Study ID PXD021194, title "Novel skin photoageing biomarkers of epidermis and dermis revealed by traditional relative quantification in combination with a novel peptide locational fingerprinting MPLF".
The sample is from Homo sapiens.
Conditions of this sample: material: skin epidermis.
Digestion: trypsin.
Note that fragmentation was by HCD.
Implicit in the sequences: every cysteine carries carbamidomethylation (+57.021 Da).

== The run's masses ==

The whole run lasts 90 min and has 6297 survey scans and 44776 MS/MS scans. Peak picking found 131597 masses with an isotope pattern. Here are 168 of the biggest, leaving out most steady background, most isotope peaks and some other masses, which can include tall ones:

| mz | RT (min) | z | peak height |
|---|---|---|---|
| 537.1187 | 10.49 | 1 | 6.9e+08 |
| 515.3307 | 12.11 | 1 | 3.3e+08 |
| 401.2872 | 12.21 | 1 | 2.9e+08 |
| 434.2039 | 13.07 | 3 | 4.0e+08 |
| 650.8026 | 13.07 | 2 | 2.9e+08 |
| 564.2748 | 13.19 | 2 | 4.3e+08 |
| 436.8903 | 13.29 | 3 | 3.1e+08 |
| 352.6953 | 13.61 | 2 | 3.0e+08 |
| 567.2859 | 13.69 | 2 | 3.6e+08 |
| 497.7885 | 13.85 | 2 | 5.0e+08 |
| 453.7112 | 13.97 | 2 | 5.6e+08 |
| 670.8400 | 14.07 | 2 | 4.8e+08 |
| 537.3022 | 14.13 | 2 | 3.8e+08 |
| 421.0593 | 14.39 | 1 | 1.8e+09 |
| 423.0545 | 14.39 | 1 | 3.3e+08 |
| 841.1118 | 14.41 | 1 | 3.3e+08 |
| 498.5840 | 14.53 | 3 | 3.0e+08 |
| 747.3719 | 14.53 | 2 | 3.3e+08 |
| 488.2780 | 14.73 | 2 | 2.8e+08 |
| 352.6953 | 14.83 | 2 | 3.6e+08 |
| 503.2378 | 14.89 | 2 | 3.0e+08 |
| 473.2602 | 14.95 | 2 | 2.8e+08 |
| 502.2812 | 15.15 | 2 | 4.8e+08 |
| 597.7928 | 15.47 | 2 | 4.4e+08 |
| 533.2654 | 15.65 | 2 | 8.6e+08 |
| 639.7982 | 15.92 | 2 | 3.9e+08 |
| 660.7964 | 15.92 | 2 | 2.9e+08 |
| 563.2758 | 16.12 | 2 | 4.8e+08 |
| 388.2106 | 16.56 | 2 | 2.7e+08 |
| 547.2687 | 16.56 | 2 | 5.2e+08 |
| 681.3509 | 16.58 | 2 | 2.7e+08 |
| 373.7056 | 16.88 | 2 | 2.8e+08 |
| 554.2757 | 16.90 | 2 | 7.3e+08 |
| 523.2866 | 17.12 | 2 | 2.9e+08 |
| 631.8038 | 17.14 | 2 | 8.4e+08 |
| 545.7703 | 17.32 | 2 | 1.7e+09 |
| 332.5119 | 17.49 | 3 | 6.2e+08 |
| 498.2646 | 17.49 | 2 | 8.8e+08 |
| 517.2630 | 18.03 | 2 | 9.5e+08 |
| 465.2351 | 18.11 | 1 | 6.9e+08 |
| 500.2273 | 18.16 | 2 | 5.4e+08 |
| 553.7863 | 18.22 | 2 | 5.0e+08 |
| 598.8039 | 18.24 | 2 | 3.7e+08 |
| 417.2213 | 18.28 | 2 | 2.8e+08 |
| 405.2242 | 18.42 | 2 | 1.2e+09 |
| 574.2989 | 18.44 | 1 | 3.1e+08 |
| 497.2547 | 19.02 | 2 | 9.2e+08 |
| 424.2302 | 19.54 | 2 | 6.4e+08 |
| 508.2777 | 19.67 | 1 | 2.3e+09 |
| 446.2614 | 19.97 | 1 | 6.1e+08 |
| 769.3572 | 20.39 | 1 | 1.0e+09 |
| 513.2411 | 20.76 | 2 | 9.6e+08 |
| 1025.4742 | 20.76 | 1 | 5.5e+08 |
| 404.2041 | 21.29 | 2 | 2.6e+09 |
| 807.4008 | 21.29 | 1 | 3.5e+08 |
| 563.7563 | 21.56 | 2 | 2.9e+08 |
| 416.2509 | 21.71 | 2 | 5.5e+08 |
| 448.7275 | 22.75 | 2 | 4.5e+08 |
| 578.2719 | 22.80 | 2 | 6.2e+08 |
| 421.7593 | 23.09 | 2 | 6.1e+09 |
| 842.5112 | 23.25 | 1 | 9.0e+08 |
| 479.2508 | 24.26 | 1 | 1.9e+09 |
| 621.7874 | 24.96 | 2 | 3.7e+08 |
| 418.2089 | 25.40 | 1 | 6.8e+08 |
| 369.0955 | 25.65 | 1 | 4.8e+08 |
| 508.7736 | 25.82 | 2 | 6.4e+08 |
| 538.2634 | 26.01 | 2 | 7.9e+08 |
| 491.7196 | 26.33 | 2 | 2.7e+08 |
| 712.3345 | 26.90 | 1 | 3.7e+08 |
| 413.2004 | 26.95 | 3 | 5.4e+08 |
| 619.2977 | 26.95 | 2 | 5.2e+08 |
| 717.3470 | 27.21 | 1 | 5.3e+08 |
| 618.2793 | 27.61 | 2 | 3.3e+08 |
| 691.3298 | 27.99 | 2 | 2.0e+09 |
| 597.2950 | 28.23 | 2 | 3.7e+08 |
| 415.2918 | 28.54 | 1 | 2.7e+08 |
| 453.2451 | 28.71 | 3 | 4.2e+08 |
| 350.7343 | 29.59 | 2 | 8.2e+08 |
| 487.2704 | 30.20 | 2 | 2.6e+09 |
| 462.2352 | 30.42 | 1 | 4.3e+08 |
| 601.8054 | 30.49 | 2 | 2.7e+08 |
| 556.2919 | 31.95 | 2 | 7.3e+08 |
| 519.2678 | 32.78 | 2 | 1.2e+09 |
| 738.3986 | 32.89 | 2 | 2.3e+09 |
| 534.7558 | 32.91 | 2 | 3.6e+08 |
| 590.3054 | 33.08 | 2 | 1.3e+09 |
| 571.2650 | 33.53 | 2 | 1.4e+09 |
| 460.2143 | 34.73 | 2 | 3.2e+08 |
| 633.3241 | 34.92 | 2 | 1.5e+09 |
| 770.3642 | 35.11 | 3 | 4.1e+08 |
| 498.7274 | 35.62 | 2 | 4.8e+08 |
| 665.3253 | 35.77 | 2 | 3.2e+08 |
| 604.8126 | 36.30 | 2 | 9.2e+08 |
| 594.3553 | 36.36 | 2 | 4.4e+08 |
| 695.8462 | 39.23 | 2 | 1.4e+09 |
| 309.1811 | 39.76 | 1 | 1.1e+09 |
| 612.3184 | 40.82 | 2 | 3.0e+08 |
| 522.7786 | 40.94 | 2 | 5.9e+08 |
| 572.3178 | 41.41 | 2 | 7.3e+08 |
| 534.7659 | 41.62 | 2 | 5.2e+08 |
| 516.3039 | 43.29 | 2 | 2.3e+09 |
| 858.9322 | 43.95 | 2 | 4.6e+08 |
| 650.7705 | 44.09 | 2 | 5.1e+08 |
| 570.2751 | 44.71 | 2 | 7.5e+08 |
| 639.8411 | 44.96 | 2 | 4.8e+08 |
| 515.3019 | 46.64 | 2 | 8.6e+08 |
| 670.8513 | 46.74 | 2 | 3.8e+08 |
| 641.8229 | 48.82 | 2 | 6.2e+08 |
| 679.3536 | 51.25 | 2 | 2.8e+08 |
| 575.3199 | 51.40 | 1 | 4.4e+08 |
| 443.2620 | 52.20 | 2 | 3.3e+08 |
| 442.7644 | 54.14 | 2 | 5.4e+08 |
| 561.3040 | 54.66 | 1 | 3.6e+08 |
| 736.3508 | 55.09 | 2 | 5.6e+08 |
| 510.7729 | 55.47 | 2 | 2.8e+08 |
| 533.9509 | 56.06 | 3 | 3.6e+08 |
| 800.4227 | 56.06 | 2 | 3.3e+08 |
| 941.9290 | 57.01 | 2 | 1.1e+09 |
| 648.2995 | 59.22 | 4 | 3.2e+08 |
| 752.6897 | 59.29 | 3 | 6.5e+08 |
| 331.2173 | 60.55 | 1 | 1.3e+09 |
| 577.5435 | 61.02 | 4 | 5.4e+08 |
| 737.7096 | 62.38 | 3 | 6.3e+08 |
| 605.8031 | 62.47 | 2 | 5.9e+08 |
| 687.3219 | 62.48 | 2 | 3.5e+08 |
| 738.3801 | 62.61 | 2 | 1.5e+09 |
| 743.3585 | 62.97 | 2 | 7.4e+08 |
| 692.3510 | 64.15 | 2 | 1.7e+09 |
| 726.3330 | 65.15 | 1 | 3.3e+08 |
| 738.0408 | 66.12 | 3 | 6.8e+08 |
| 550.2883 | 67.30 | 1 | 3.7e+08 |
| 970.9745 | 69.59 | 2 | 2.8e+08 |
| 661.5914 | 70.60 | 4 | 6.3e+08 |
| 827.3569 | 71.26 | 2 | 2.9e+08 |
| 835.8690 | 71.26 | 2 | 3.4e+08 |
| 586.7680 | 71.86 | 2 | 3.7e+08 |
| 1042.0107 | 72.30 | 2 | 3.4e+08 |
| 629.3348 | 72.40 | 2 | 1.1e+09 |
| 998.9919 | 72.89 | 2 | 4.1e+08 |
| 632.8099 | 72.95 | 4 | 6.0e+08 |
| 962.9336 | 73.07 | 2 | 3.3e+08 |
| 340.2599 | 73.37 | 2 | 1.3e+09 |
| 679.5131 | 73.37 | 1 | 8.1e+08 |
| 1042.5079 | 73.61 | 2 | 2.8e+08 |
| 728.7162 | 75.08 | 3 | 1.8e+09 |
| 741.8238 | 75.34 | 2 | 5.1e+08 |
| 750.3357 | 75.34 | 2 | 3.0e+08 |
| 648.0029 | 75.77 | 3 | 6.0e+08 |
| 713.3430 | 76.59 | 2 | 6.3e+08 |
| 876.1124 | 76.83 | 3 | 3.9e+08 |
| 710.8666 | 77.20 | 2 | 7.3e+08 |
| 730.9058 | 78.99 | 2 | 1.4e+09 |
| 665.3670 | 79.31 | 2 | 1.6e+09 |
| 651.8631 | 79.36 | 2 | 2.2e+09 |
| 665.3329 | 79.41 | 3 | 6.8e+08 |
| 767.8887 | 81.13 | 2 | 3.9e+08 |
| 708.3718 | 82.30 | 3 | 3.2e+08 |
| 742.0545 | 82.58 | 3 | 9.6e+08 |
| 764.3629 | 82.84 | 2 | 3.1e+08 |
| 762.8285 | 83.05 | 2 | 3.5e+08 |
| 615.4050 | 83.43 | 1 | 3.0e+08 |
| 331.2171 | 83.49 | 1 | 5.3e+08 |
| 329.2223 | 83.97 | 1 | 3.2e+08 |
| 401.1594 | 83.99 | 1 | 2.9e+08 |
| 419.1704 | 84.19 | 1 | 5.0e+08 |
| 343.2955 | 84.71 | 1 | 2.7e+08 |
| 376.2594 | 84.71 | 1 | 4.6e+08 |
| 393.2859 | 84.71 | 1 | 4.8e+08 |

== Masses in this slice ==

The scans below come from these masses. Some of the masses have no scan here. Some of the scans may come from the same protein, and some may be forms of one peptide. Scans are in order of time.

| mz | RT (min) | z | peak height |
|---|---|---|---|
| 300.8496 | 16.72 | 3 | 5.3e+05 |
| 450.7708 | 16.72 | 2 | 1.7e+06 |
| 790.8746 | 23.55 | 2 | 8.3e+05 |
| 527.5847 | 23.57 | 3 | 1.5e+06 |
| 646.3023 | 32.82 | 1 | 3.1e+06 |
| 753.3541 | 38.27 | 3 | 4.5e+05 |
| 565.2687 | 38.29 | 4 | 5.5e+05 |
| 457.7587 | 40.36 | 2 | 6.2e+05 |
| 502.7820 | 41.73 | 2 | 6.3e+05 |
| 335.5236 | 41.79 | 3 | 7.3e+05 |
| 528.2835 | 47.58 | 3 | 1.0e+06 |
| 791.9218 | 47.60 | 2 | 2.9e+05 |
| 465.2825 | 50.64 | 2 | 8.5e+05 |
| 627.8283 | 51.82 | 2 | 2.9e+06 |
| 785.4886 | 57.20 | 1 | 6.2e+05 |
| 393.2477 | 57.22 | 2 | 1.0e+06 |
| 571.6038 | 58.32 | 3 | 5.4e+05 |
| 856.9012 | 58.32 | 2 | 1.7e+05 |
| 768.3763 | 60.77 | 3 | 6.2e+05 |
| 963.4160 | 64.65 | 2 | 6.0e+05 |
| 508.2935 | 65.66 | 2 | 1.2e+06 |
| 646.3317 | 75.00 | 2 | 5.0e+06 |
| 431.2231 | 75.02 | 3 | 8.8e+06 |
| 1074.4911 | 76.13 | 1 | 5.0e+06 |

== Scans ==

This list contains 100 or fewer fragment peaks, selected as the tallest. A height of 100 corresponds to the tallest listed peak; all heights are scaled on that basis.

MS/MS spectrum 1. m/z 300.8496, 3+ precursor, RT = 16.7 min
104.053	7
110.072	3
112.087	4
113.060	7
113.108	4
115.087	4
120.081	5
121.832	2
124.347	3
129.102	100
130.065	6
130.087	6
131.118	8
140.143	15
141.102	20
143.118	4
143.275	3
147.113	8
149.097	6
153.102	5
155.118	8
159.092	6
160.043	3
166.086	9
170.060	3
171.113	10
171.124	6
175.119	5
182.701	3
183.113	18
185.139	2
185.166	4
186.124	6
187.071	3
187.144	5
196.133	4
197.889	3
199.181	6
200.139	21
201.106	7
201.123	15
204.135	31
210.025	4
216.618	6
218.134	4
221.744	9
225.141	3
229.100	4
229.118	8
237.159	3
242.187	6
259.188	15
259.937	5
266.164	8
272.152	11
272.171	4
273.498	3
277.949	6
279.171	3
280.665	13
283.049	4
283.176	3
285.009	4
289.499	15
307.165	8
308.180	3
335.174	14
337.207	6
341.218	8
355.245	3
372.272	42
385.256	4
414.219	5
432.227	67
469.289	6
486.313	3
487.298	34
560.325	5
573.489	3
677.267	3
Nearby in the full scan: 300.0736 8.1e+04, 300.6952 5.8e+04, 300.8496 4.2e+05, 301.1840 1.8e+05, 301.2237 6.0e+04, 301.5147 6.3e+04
Peaks accounted for: 104.053: immonium M | 129.102: y1-18 | 130.087: y1-17 | 147.113: y1 | 186.124: y2-18 | 200.139: a2 | 204.135: y2 | 216.618: y4(2+) | 225.141: y6(3+) | 272.152: y5-17(2+) | 280.665: y5(2+) | 335.174: y3 | 337.207: y6(2+) | 341.218: b3 | 414.219: y4-18 | 432.227: y4 | 560.325: y5
Candidates, best first:
1. NLLKPMGK | 99%

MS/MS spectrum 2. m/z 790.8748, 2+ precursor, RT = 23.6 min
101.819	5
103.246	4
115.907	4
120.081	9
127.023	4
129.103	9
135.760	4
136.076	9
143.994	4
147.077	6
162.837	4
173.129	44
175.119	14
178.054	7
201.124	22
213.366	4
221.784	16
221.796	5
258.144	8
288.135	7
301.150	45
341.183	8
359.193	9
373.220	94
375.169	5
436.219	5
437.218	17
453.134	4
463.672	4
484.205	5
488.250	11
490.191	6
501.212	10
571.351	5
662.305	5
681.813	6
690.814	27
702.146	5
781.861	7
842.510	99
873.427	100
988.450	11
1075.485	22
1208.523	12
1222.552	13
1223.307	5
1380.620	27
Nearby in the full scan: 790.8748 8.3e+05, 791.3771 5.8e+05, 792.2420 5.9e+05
Peaks accounted for: 120.081: immonium F | 173.129: a2 | 175.119: y1 | 201.124: b2 | 258.144: b3 | 341.183: b4-18 | 359.193: b4 | 373.220: y3 | 437.218: y7(2+) | 488.250: y4 | 501.212: internal DPCK | 662.305: y11(2+) | 681.813: y12-18(2+) | 690.814: y12(2+) | 781.861: precursor-18(2+) | 873.427: y7 | 988.450: y8 | 1075.485: y9 | 1208.523: b11 | 1222.552: y10 | 1380.620: y12
Candidates, best first:
1. SIGTFSDPCKDPTR | 99%

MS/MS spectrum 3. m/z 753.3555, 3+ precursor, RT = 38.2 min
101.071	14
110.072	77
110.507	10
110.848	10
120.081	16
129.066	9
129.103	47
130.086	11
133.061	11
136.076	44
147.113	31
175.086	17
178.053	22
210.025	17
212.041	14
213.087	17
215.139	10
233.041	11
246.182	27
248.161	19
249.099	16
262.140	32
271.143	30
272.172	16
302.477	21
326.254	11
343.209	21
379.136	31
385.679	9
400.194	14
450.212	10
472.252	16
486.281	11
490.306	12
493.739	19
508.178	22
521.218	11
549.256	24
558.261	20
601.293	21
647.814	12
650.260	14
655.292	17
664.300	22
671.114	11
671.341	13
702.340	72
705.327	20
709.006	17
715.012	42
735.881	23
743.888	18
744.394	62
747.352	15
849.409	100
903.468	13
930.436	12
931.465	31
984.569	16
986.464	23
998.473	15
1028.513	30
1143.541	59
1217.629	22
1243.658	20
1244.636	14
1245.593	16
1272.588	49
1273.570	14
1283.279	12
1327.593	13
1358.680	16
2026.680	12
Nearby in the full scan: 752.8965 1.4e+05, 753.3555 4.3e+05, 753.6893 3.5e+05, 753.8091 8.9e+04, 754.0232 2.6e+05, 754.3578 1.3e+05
Peaks accounted for: 101.071: immonium Q | 110.072: immonium H | 120.081: immonium F | 136.076: immonium Y | 213.087: internal PD | 272.172: y2 | 343.209: y3 | 400.194: b3 | 472.252: y4 | 493.739: y8(2+) | 549.256: y9-18(2+) | 558.261: y9(2+) | 601.293: y5 | 655.292: y11-18(2+) | 664.300: y11(2+) | 702.340: y6 | 705.327: b12(2+) | 715.012: y18(3+) | 747.352: precursor-18(3+) | 849.409: y7 | 903.468: a8 | 931.465: b8 | 986.464: y8 | 1028.513: b9 | 1143.541: b10 | 1272.588: b11 | 1327.593: y11
Candidates, best first:
1. DQRPLGTYPDEHFTEEAPR | 99%

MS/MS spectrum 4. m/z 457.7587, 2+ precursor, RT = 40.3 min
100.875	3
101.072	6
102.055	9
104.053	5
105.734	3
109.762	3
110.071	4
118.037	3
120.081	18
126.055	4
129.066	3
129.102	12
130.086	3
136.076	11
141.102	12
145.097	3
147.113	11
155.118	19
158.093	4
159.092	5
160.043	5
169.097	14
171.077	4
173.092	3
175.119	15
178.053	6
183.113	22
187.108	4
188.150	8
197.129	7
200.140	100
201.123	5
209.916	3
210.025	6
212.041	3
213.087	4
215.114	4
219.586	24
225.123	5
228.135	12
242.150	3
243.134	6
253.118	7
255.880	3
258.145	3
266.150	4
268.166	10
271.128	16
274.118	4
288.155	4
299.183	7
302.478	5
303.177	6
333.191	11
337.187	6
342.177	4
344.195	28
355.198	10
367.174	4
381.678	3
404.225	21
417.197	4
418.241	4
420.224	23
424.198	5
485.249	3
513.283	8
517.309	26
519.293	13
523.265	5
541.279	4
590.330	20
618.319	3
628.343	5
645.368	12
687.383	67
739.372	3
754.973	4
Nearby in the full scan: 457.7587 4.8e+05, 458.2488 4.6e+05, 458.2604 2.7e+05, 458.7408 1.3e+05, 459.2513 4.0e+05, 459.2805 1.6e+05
Peaks accounted for: 129.102: y1-18 | 130.086: y1-17 | 147.113: y1 | 159.092: immonium W | 200.140: a2 | 228.135: b2 | 258.145: internal AVS | 268.166: internal PAV | 333.191: y2 | 344.195: y6(2+) | 355.198: internal PAVS | 420.224: y3 | 519.293: y4 | 541.279: internal PAVSW | 590.330: y5 | 687.383: y6
Candidates, best first:
1. NLPAVSWK | 99%

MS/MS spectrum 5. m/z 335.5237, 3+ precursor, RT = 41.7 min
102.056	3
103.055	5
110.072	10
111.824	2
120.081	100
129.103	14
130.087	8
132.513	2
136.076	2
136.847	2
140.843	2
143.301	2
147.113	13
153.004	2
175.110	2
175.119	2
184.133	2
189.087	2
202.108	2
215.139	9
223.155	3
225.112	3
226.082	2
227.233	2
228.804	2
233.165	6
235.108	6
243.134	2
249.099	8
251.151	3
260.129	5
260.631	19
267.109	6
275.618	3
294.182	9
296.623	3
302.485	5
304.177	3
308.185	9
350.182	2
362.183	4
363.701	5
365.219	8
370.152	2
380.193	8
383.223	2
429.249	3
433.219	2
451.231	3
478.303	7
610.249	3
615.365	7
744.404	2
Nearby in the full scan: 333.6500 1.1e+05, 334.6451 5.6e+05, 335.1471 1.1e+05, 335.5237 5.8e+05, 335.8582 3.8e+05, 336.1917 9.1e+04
Peaks accounted for: 102.056: immonium E | 110.072: immonium H | 120.081: immonium F | 129.103: y1-18 | 130.087: y1-17 | 147.113: y1 | 215.139: internal LE-28 | 223.155: internal HL-28 | 233.165: a2 | 243.134: internal LE | 249.099: internal EH-18 | 251.151: internal HL | 267.109: internal EH | 294.182: y2 | 308.185: y5(2+) | 362.183: internal LEH-18 | 363.701: y6-18(2+) | 365.219: y3 | 380.193: internal LEH | 429.249: y7(2+) | 451.231: internal EHLA | 478.303: y4 | 615.365: y5 | 744.404: y6
Candidates, best first:
1. FLEHLAFK | 99%

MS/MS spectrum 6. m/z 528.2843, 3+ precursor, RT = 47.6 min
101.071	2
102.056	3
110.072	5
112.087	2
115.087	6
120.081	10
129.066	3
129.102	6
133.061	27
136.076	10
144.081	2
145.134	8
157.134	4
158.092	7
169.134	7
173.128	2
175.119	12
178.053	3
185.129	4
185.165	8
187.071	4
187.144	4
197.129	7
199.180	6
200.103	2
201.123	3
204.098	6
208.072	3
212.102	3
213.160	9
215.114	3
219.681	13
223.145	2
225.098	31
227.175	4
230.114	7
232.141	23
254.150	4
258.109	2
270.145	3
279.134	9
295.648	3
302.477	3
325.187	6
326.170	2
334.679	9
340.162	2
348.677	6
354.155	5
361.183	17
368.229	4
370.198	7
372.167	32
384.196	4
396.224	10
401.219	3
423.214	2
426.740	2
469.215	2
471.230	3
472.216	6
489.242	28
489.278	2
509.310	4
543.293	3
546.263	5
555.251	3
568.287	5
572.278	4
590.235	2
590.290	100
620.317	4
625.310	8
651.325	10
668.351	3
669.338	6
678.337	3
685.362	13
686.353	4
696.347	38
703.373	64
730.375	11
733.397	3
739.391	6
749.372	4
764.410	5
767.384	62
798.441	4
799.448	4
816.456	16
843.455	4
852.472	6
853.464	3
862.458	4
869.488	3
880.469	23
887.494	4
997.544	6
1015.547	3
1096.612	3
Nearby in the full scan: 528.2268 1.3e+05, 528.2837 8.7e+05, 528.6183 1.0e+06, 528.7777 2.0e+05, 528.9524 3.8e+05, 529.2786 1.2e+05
Peaks accounted for: 101.071: immonium Q | 102.056: immonium E | 110.072: immonium H | 112.087: immonium R-17 | 120.081: immonium F | 129.066: internal GA | 157.134: internal AL-28 | 158.092: y1-17 | 169.134: internal PV-28 | 175.119: y1 | 185.129: internal AL | 187.071: internal EG | 197.129: internal PV | 199.180: internal LL-28 | 200.103: internal GAA | 212.102: internal TQ-18 | 215.114: y2-17 | 225.098: b2 | 227.175: internal LL | 230.114: internal TQ | 232.141: y2 | 254.150: internal PVG | 258.109: internal QE | 295.648: y5(2+) | 325.187: internal PVGA | 348.677: b7(2+) | 354.155: b3-18 | 361.183: y3 | 372.167: b3 | 384.196: b8(2+) | 396.224: internal PVGAA | 401.219: internal FPVG | 469.215: b4 | 471.230: y4-18 | 472.216: y4-17 | 489.242: y4 | 509.310: internal PVGAAL | 568.287: b5 | 572.278: y5-18 | 590.290: y5 | 625.310: b6 | 668.351: a7 | 678.337: b7-18 | 685.362: y6-18 | 686.353: y6-17 | 696.347: b7 | 703.373: y6 | 739.391: a8 | 749.372: b8-18 | 767.384: b8 | 798.441: y7-18 | 816.456: y7 | 852.472: a9 | 862.458: b9-18 | 869.488: y8-18 | 880.469: b9 | 887.494: y8 | 997.544: y10-18 | 1015.547: y10 | 1096.612: y11-18
Candidates, best first:
1. SHFPVGAALLTQEGR | 99%

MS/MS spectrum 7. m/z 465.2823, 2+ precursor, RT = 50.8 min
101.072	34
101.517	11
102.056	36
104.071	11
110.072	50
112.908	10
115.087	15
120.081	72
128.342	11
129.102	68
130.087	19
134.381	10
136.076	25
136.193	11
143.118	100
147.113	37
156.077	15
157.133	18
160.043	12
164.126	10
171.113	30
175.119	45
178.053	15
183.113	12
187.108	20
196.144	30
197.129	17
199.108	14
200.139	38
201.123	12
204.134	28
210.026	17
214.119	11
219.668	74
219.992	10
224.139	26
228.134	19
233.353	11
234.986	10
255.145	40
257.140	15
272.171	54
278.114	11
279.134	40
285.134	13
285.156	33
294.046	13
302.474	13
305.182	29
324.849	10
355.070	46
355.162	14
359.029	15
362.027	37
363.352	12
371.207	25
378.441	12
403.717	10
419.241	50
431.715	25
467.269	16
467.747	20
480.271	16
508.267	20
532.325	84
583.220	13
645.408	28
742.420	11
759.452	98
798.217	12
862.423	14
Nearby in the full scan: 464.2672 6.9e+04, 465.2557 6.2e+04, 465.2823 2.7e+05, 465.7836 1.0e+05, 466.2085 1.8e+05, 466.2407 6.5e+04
Peaks accounted for: 120.081: immonium F | 143.118: a2 | 171.113: b2 | 175.119: y1 | 255.145: y2-17 | 272.171: y2 | 285.156: b3 | 419.241: y3 | 532.325: y4 | 645.408: y5 | 742.420: y6-17 | 759.452: y6
Candidates, best first:
1. AVNLIFPR | 99%

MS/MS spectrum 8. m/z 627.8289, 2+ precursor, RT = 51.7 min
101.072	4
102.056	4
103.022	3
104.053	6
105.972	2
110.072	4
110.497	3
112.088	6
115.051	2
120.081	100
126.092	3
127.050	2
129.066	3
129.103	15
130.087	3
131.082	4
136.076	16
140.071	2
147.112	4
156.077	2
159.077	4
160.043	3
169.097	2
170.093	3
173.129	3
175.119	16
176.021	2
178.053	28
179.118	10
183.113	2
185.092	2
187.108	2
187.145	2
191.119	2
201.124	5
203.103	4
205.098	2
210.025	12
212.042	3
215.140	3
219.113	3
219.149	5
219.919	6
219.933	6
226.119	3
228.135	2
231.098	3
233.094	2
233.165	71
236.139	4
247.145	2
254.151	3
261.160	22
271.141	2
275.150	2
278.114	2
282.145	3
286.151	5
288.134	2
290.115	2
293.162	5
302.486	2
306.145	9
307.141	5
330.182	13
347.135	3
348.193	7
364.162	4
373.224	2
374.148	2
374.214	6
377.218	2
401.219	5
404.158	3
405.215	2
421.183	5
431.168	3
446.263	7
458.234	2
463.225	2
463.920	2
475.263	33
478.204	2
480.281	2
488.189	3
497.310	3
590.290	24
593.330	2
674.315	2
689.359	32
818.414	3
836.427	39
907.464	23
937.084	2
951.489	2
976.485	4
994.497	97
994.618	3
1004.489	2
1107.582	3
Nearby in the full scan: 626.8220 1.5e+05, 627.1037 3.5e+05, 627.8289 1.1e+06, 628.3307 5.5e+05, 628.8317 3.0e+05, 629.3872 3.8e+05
Peaks accounted for: 101.072: immonium Q | 112.088: immonium R-17 | 120.081: immonium F | 131.082: internal SA-28 | 159.077: internal SA | 173.129: internal LS-28 | 175.119: y1 | 183.113: internal LS-18 | 191.119: internal AF-28 | 201.124: internal LS | 219.113: internal AF | 219.149: internal FV-28 | 233.165: a2 | 247.145: internal FV | 261.160: b2 | 286.151: y2-17 | 288.134: internal SAF-18 | 306.145: internal SAF | 330.182: b3-18 | 348.193: b3 | 374.214: y3 | 401.219: b4-18 | 405.215: internal SAFV | 458.234: y4-17 | 475.263: y4 | 590.290: y5 | 689.359: y6 | 818.414: y7-18 | 836.427: y7 | 907.464: y8 | 976.485: y9-18 | 994.497: y9 | 1107.582: y10
Candidates, best first:
1. FLSAFVDTAQR | 99%

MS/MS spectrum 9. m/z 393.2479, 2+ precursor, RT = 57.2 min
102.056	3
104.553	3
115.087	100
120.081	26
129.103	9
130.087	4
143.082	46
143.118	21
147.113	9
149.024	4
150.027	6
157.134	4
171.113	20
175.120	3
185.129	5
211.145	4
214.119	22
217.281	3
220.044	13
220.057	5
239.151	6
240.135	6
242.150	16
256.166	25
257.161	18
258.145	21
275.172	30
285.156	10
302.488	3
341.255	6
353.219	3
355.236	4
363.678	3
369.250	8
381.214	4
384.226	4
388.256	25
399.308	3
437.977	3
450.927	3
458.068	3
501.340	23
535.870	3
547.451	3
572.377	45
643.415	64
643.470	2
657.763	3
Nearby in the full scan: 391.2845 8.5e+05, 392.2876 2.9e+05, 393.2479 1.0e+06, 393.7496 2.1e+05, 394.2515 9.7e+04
Peaks accounted for: 115.087: a1 | 129.103: y1-18 | 130.087: y1-17 | 143.082: b1 | 147.113: y1 | 157.134: internal AL-28 | 185.129: internal AL | 214.119: b2 | 242.150: internal IQ | 256.166: internal AAL | 257.161: a3 | 258.145: y2-17 | 275.172: y2 | 285.156: b3 | 355.236: internal LIQ | 369.250: internal AALI | 388.256: y3 | 501.340: y4 | 572.377: y5 | 643.415: y6
Candidates, best first:
1. (+43.01)-VAALIQK | 85%
2. another sequence or form | 15%

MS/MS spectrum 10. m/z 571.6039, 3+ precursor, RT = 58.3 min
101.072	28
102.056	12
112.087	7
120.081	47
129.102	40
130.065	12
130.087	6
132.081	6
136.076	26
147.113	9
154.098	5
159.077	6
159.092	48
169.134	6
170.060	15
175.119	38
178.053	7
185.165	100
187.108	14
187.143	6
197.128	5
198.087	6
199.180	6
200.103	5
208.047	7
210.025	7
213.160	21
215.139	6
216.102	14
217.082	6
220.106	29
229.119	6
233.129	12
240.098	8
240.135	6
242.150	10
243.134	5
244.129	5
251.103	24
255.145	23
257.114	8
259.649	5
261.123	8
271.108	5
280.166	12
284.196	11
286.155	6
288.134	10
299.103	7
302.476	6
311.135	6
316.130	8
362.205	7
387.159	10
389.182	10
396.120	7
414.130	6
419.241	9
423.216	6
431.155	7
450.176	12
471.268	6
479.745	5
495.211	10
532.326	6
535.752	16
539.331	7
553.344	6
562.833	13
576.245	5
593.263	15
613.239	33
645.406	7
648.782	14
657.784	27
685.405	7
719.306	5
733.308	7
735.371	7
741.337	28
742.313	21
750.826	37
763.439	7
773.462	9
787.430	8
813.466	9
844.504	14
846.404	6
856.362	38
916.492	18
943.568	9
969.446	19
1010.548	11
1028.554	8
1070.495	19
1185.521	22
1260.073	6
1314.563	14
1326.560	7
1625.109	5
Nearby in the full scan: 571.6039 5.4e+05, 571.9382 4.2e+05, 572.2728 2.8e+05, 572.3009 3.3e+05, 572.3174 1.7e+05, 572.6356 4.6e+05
Peaks accounted for: 102.056: immonium E | 112.087: immonium R-17 | 136.076: immonium Y | 159.092: immonium W | 175.119: y1 | 185.165: a2 | 187.143: internal TL-28 | 197.128: internal TL-18 | 213.160: b2 | 215.139: internal TL | 217.082: internal DT | 229.119: internal LD | 244.129: internal DK | 286.155: internal VW | 288.134: internal WE-28 | 316.130: internal WE | 431.155: internal WED | 450.176: y3 | 535.752: y8(2+) | 593.263: y9(2+) | 613.239: y4 | 648.782: y10-18(2+) | 657.784: y10(2+) | 741.337: y5 | 742.313: y11-17(2+) | 750.826: y11(2+) | 856.362: y6 | 969.446: y7 | 1070.495: y8 | 1185.521: y9 | 1314.563: y10
Candidates, best first:
1. LVWEDTLDKYCDR | 99%

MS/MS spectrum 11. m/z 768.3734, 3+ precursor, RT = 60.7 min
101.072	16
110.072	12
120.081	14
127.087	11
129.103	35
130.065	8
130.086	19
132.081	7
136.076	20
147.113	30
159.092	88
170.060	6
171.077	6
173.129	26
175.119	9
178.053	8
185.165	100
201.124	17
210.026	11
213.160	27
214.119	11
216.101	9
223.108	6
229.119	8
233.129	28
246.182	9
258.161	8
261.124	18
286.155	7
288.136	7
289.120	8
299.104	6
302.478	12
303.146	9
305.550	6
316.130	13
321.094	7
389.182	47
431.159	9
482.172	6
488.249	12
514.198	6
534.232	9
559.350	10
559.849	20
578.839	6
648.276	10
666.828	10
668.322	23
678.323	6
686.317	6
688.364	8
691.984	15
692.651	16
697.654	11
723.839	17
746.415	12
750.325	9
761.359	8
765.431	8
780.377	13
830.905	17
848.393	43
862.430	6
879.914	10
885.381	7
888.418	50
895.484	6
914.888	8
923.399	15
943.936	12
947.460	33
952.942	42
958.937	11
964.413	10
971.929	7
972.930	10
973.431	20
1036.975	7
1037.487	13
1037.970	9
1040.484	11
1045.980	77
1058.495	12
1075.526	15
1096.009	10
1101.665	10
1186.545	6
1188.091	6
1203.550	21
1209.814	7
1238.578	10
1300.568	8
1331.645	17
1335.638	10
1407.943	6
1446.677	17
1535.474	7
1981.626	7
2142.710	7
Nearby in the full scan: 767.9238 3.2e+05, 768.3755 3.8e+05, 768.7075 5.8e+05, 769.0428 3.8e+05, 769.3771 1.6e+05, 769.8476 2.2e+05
Relative to scan 10, this peptide measures about 590.31 Da heavier. The peaks in common include scan 10's b2. Shifted by that mass: scan 10's y1 to 765.431 (y6 here), y3 to 1040.484 (y8 here), y4 to 1203.550 (y9 here), y5 to 1331.645 (y10 here), y6 to 1446.677 (y11 here).
Peaks accounted for: 129.103: y1-18 | 130.086: y1-17 | 136.076: immonium Y | 147.113: y1 | 159.092: immonium W | 185.165: a2 | 201.124: internal LD-28 | 213.160: b2 | 229.119: internal LD | 246.182: y2 | 258.161: internal VW-28 | 286.155: internal VW | 288.136: internal WE-28 | 316.130: internal WE | 431.159: internal WED | 697.654: y16(3+) | 723.839: y11(2+) | 765.431: y6 | 780.377: y12(2+) | 830.905: y13(2+) | 879.914: y14-17(2+) | 888.418: y14(2+) | 943.936: y15-18(2+) | 952.942: y15(2+) | 1036.975: y16-18(2+) | 1040.484: y8 | 1045.980: y16(2+) | 1203.550: y9 | 1331.645: y10 | 1446.677: y11
Candidates, best first:
1. LVWEDTLDKYCDREYAVK | 99%

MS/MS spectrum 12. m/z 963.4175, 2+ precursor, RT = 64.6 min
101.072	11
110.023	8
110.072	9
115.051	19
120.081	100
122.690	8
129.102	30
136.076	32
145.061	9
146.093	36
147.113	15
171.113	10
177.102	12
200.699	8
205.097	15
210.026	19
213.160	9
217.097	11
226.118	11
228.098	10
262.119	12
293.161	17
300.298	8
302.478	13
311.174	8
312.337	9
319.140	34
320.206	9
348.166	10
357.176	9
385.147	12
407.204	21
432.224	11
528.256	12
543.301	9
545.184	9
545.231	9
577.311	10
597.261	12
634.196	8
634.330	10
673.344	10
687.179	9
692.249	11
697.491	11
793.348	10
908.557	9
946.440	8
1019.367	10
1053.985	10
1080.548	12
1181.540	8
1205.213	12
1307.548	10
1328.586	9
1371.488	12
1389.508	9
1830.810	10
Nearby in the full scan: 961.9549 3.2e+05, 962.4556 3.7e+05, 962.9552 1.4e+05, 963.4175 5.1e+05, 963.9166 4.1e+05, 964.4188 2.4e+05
Peaks accounted for: nothing assigned
Candidates, best first: no reliable match

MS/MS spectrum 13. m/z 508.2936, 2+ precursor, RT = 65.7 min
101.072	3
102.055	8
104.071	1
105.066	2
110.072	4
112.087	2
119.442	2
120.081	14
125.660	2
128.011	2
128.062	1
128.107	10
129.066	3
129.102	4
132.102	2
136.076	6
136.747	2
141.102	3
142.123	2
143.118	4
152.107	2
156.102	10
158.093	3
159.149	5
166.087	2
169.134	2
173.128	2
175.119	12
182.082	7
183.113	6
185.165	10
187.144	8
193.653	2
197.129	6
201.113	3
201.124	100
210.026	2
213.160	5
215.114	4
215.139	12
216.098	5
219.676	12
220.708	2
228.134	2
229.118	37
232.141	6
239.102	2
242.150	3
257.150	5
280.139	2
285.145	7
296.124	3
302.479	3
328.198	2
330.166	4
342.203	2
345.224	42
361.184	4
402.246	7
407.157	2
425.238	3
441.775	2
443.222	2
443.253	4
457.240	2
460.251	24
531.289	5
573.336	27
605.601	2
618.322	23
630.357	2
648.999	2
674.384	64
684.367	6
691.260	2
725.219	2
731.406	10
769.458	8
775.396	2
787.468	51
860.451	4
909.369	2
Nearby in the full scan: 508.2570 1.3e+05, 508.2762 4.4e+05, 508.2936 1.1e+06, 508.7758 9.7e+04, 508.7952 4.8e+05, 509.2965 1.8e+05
Peaks accounted for: 112.087: immonium R-17 | 158.093: y1-17 | 175.119: y1 | 187.144: internal LT-28 | 197.129: internal LT-18 | 201.124: a2 | 215.114: y2-17 | 215.139: internal LT | 229.118: b2 | 232.141: y2 | 328.198: y3-17 | 330.166: internal TID | 342.203: b3 | 345.224: y3 | 425.238: b4-18 | 441.775: y8-18(2+) | 443.222: y4-17 | 443.253: b4 | 460.251: y4 | 573.336: y5 | 674.384: y6 | 769.458: y7-18 | 787.468: y7
Candidates, best first:
1. DILTIDIGR | 99%

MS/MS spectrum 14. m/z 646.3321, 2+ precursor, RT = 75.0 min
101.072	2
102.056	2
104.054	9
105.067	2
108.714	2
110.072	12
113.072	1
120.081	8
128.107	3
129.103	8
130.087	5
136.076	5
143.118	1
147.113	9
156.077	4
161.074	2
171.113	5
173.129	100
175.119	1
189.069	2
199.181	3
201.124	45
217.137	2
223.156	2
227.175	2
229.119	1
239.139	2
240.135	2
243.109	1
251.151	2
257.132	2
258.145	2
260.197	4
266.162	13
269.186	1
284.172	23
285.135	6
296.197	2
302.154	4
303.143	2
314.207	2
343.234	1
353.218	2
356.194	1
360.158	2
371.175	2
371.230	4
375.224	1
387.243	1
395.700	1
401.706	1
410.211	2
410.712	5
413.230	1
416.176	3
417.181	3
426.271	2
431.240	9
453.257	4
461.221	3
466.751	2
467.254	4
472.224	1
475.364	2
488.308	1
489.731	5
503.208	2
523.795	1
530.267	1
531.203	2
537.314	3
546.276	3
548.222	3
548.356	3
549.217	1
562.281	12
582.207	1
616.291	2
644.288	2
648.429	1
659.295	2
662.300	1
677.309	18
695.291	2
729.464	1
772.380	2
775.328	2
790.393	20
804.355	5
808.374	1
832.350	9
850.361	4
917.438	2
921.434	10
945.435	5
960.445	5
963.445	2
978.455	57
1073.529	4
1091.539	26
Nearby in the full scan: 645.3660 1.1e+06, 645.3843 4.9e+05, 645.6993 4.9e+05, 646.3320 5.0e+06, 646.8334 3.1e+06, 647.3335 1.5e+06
Peaks accounted for: 104.054: immonium M | 110.072: immonium H | 120.081: immonium F | 129.103: y1-18 | 130.087: y1-17 | 143.118: internal IG-28 | 147.113: y1 | 161.074: internal GM-28 | 171.113: internal IG | 173.129: a2 | 189.069: internal GM | 199.181: internal II-28 | 201.124: b2 | 227.175: internal II | 229.119: internal ID | 266.162: y2-18 | 284.172: y2 | 285.135: internal FH | 296.197: b3-18 | 302.154: internal IGM | 314.207: b3 | 343.234: a4 | 353.218: b4-18 | 360.158: internal MID | 371.230: b4 | 395.700: y6(2+) | 413.230: y3-18 | 416.176: internal MFH | 417.181: internal GMID | 431.240: y3 | 461.221: y7(2+) | 489.731: y8(2+) | 531.203: internal DMFH | 546.276: y9(2+) | 562.281: y4 | 659.295: y5-18 | 677.309: y5 | 772.380: y6-18 | 790.393: y6 | 921.434: y7 | 960.445: y8-18 | 978.455: y8 | 1073.529: y9-18 | 1091.539: y9
Candidates, best first:
1. SIIGMIDMFHK | 99%

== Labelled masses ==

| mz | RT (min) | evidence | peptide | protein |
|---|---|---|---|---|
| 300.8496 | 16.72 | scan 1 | NLLKPMGK | VAT1 |
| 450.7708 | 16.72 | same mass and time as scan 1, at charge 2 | NLLKPMGK | VAT1 |
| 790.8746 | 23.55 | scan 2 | SIGTFSDPCKDPTR | CDSN |
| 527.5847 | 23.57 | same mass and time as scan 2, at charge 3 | SIGTFSDPCKDPTR | CDSN |
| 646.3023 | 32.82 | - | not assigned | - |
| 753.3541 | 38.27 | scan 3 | DQRPLGTYPDEHFTEEAPR | ALOXE3 (or a close relative) |
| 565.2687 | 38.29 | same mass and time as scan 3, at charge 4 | DQRPLGTYPDEHFTEEAPR | ALOXE3 (or a close relative) |
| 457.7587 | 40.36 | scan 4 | NLPAVSWK | CTNNA1 |
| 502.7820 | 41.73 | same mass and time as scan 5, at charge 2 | FLEHLAFK | UQCRC1 |
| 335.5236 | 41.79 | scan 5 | FLEHLAFK | UQCRC1 |
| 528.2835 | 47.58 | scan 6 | SHFPVGAALLTQEGR | CDA |
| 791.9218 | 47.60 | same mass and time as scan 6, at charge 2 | SHFPVGAALLTQEGR | CDA |
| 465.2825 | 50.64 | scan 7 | AVNLIFPR | GPNMB |
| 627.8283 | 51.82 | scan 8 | FLSAFVDTAQR | BLMH |
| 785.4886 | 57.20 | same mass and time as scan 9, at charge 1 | (+43.01)-VAALIQK | BLMH (or a close relative) |
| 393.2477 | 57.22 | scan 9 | (+43.01)-VAALIQK | BLMH (or a close relative) |
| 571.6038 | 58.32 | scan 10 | LVWEDTLDKYCDR | a variant or close relative of ECM1 |
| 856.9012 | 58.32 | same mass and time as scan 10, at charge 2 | LVWEDTLDKYCDR | a variant or close relative of ECM1 |
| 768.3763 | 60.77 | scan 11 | LVWEDTLDKYCDREYAVK | a variant or close relative of ECM1 |
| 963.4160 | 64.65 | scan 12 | not assigned | - |
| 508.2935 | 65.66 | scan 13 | DILTIDIGR | ECM1 |
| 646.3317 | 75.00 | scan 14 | SIIGMIDMFHK | S100A7 (or a close relative) |
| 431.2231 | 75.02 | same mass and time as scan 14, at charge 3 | SIIGMIDMFHK | S100A7 (or a close relative) |
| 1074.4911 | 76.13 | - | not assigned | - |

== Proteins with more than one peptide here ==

- Scans 8 and 9: 2 peptides of Bleomycin hydrolase (BLMH, Q13867). These scans cover residues 11-17 and 114-124 of its 455 residues. 1 of the peptides could also come from a close relative.
- Scans 10, 11 and 13: 3 peptides of Extracellular matrix protein 1 (ECM1, Q16610) or of its close relatives.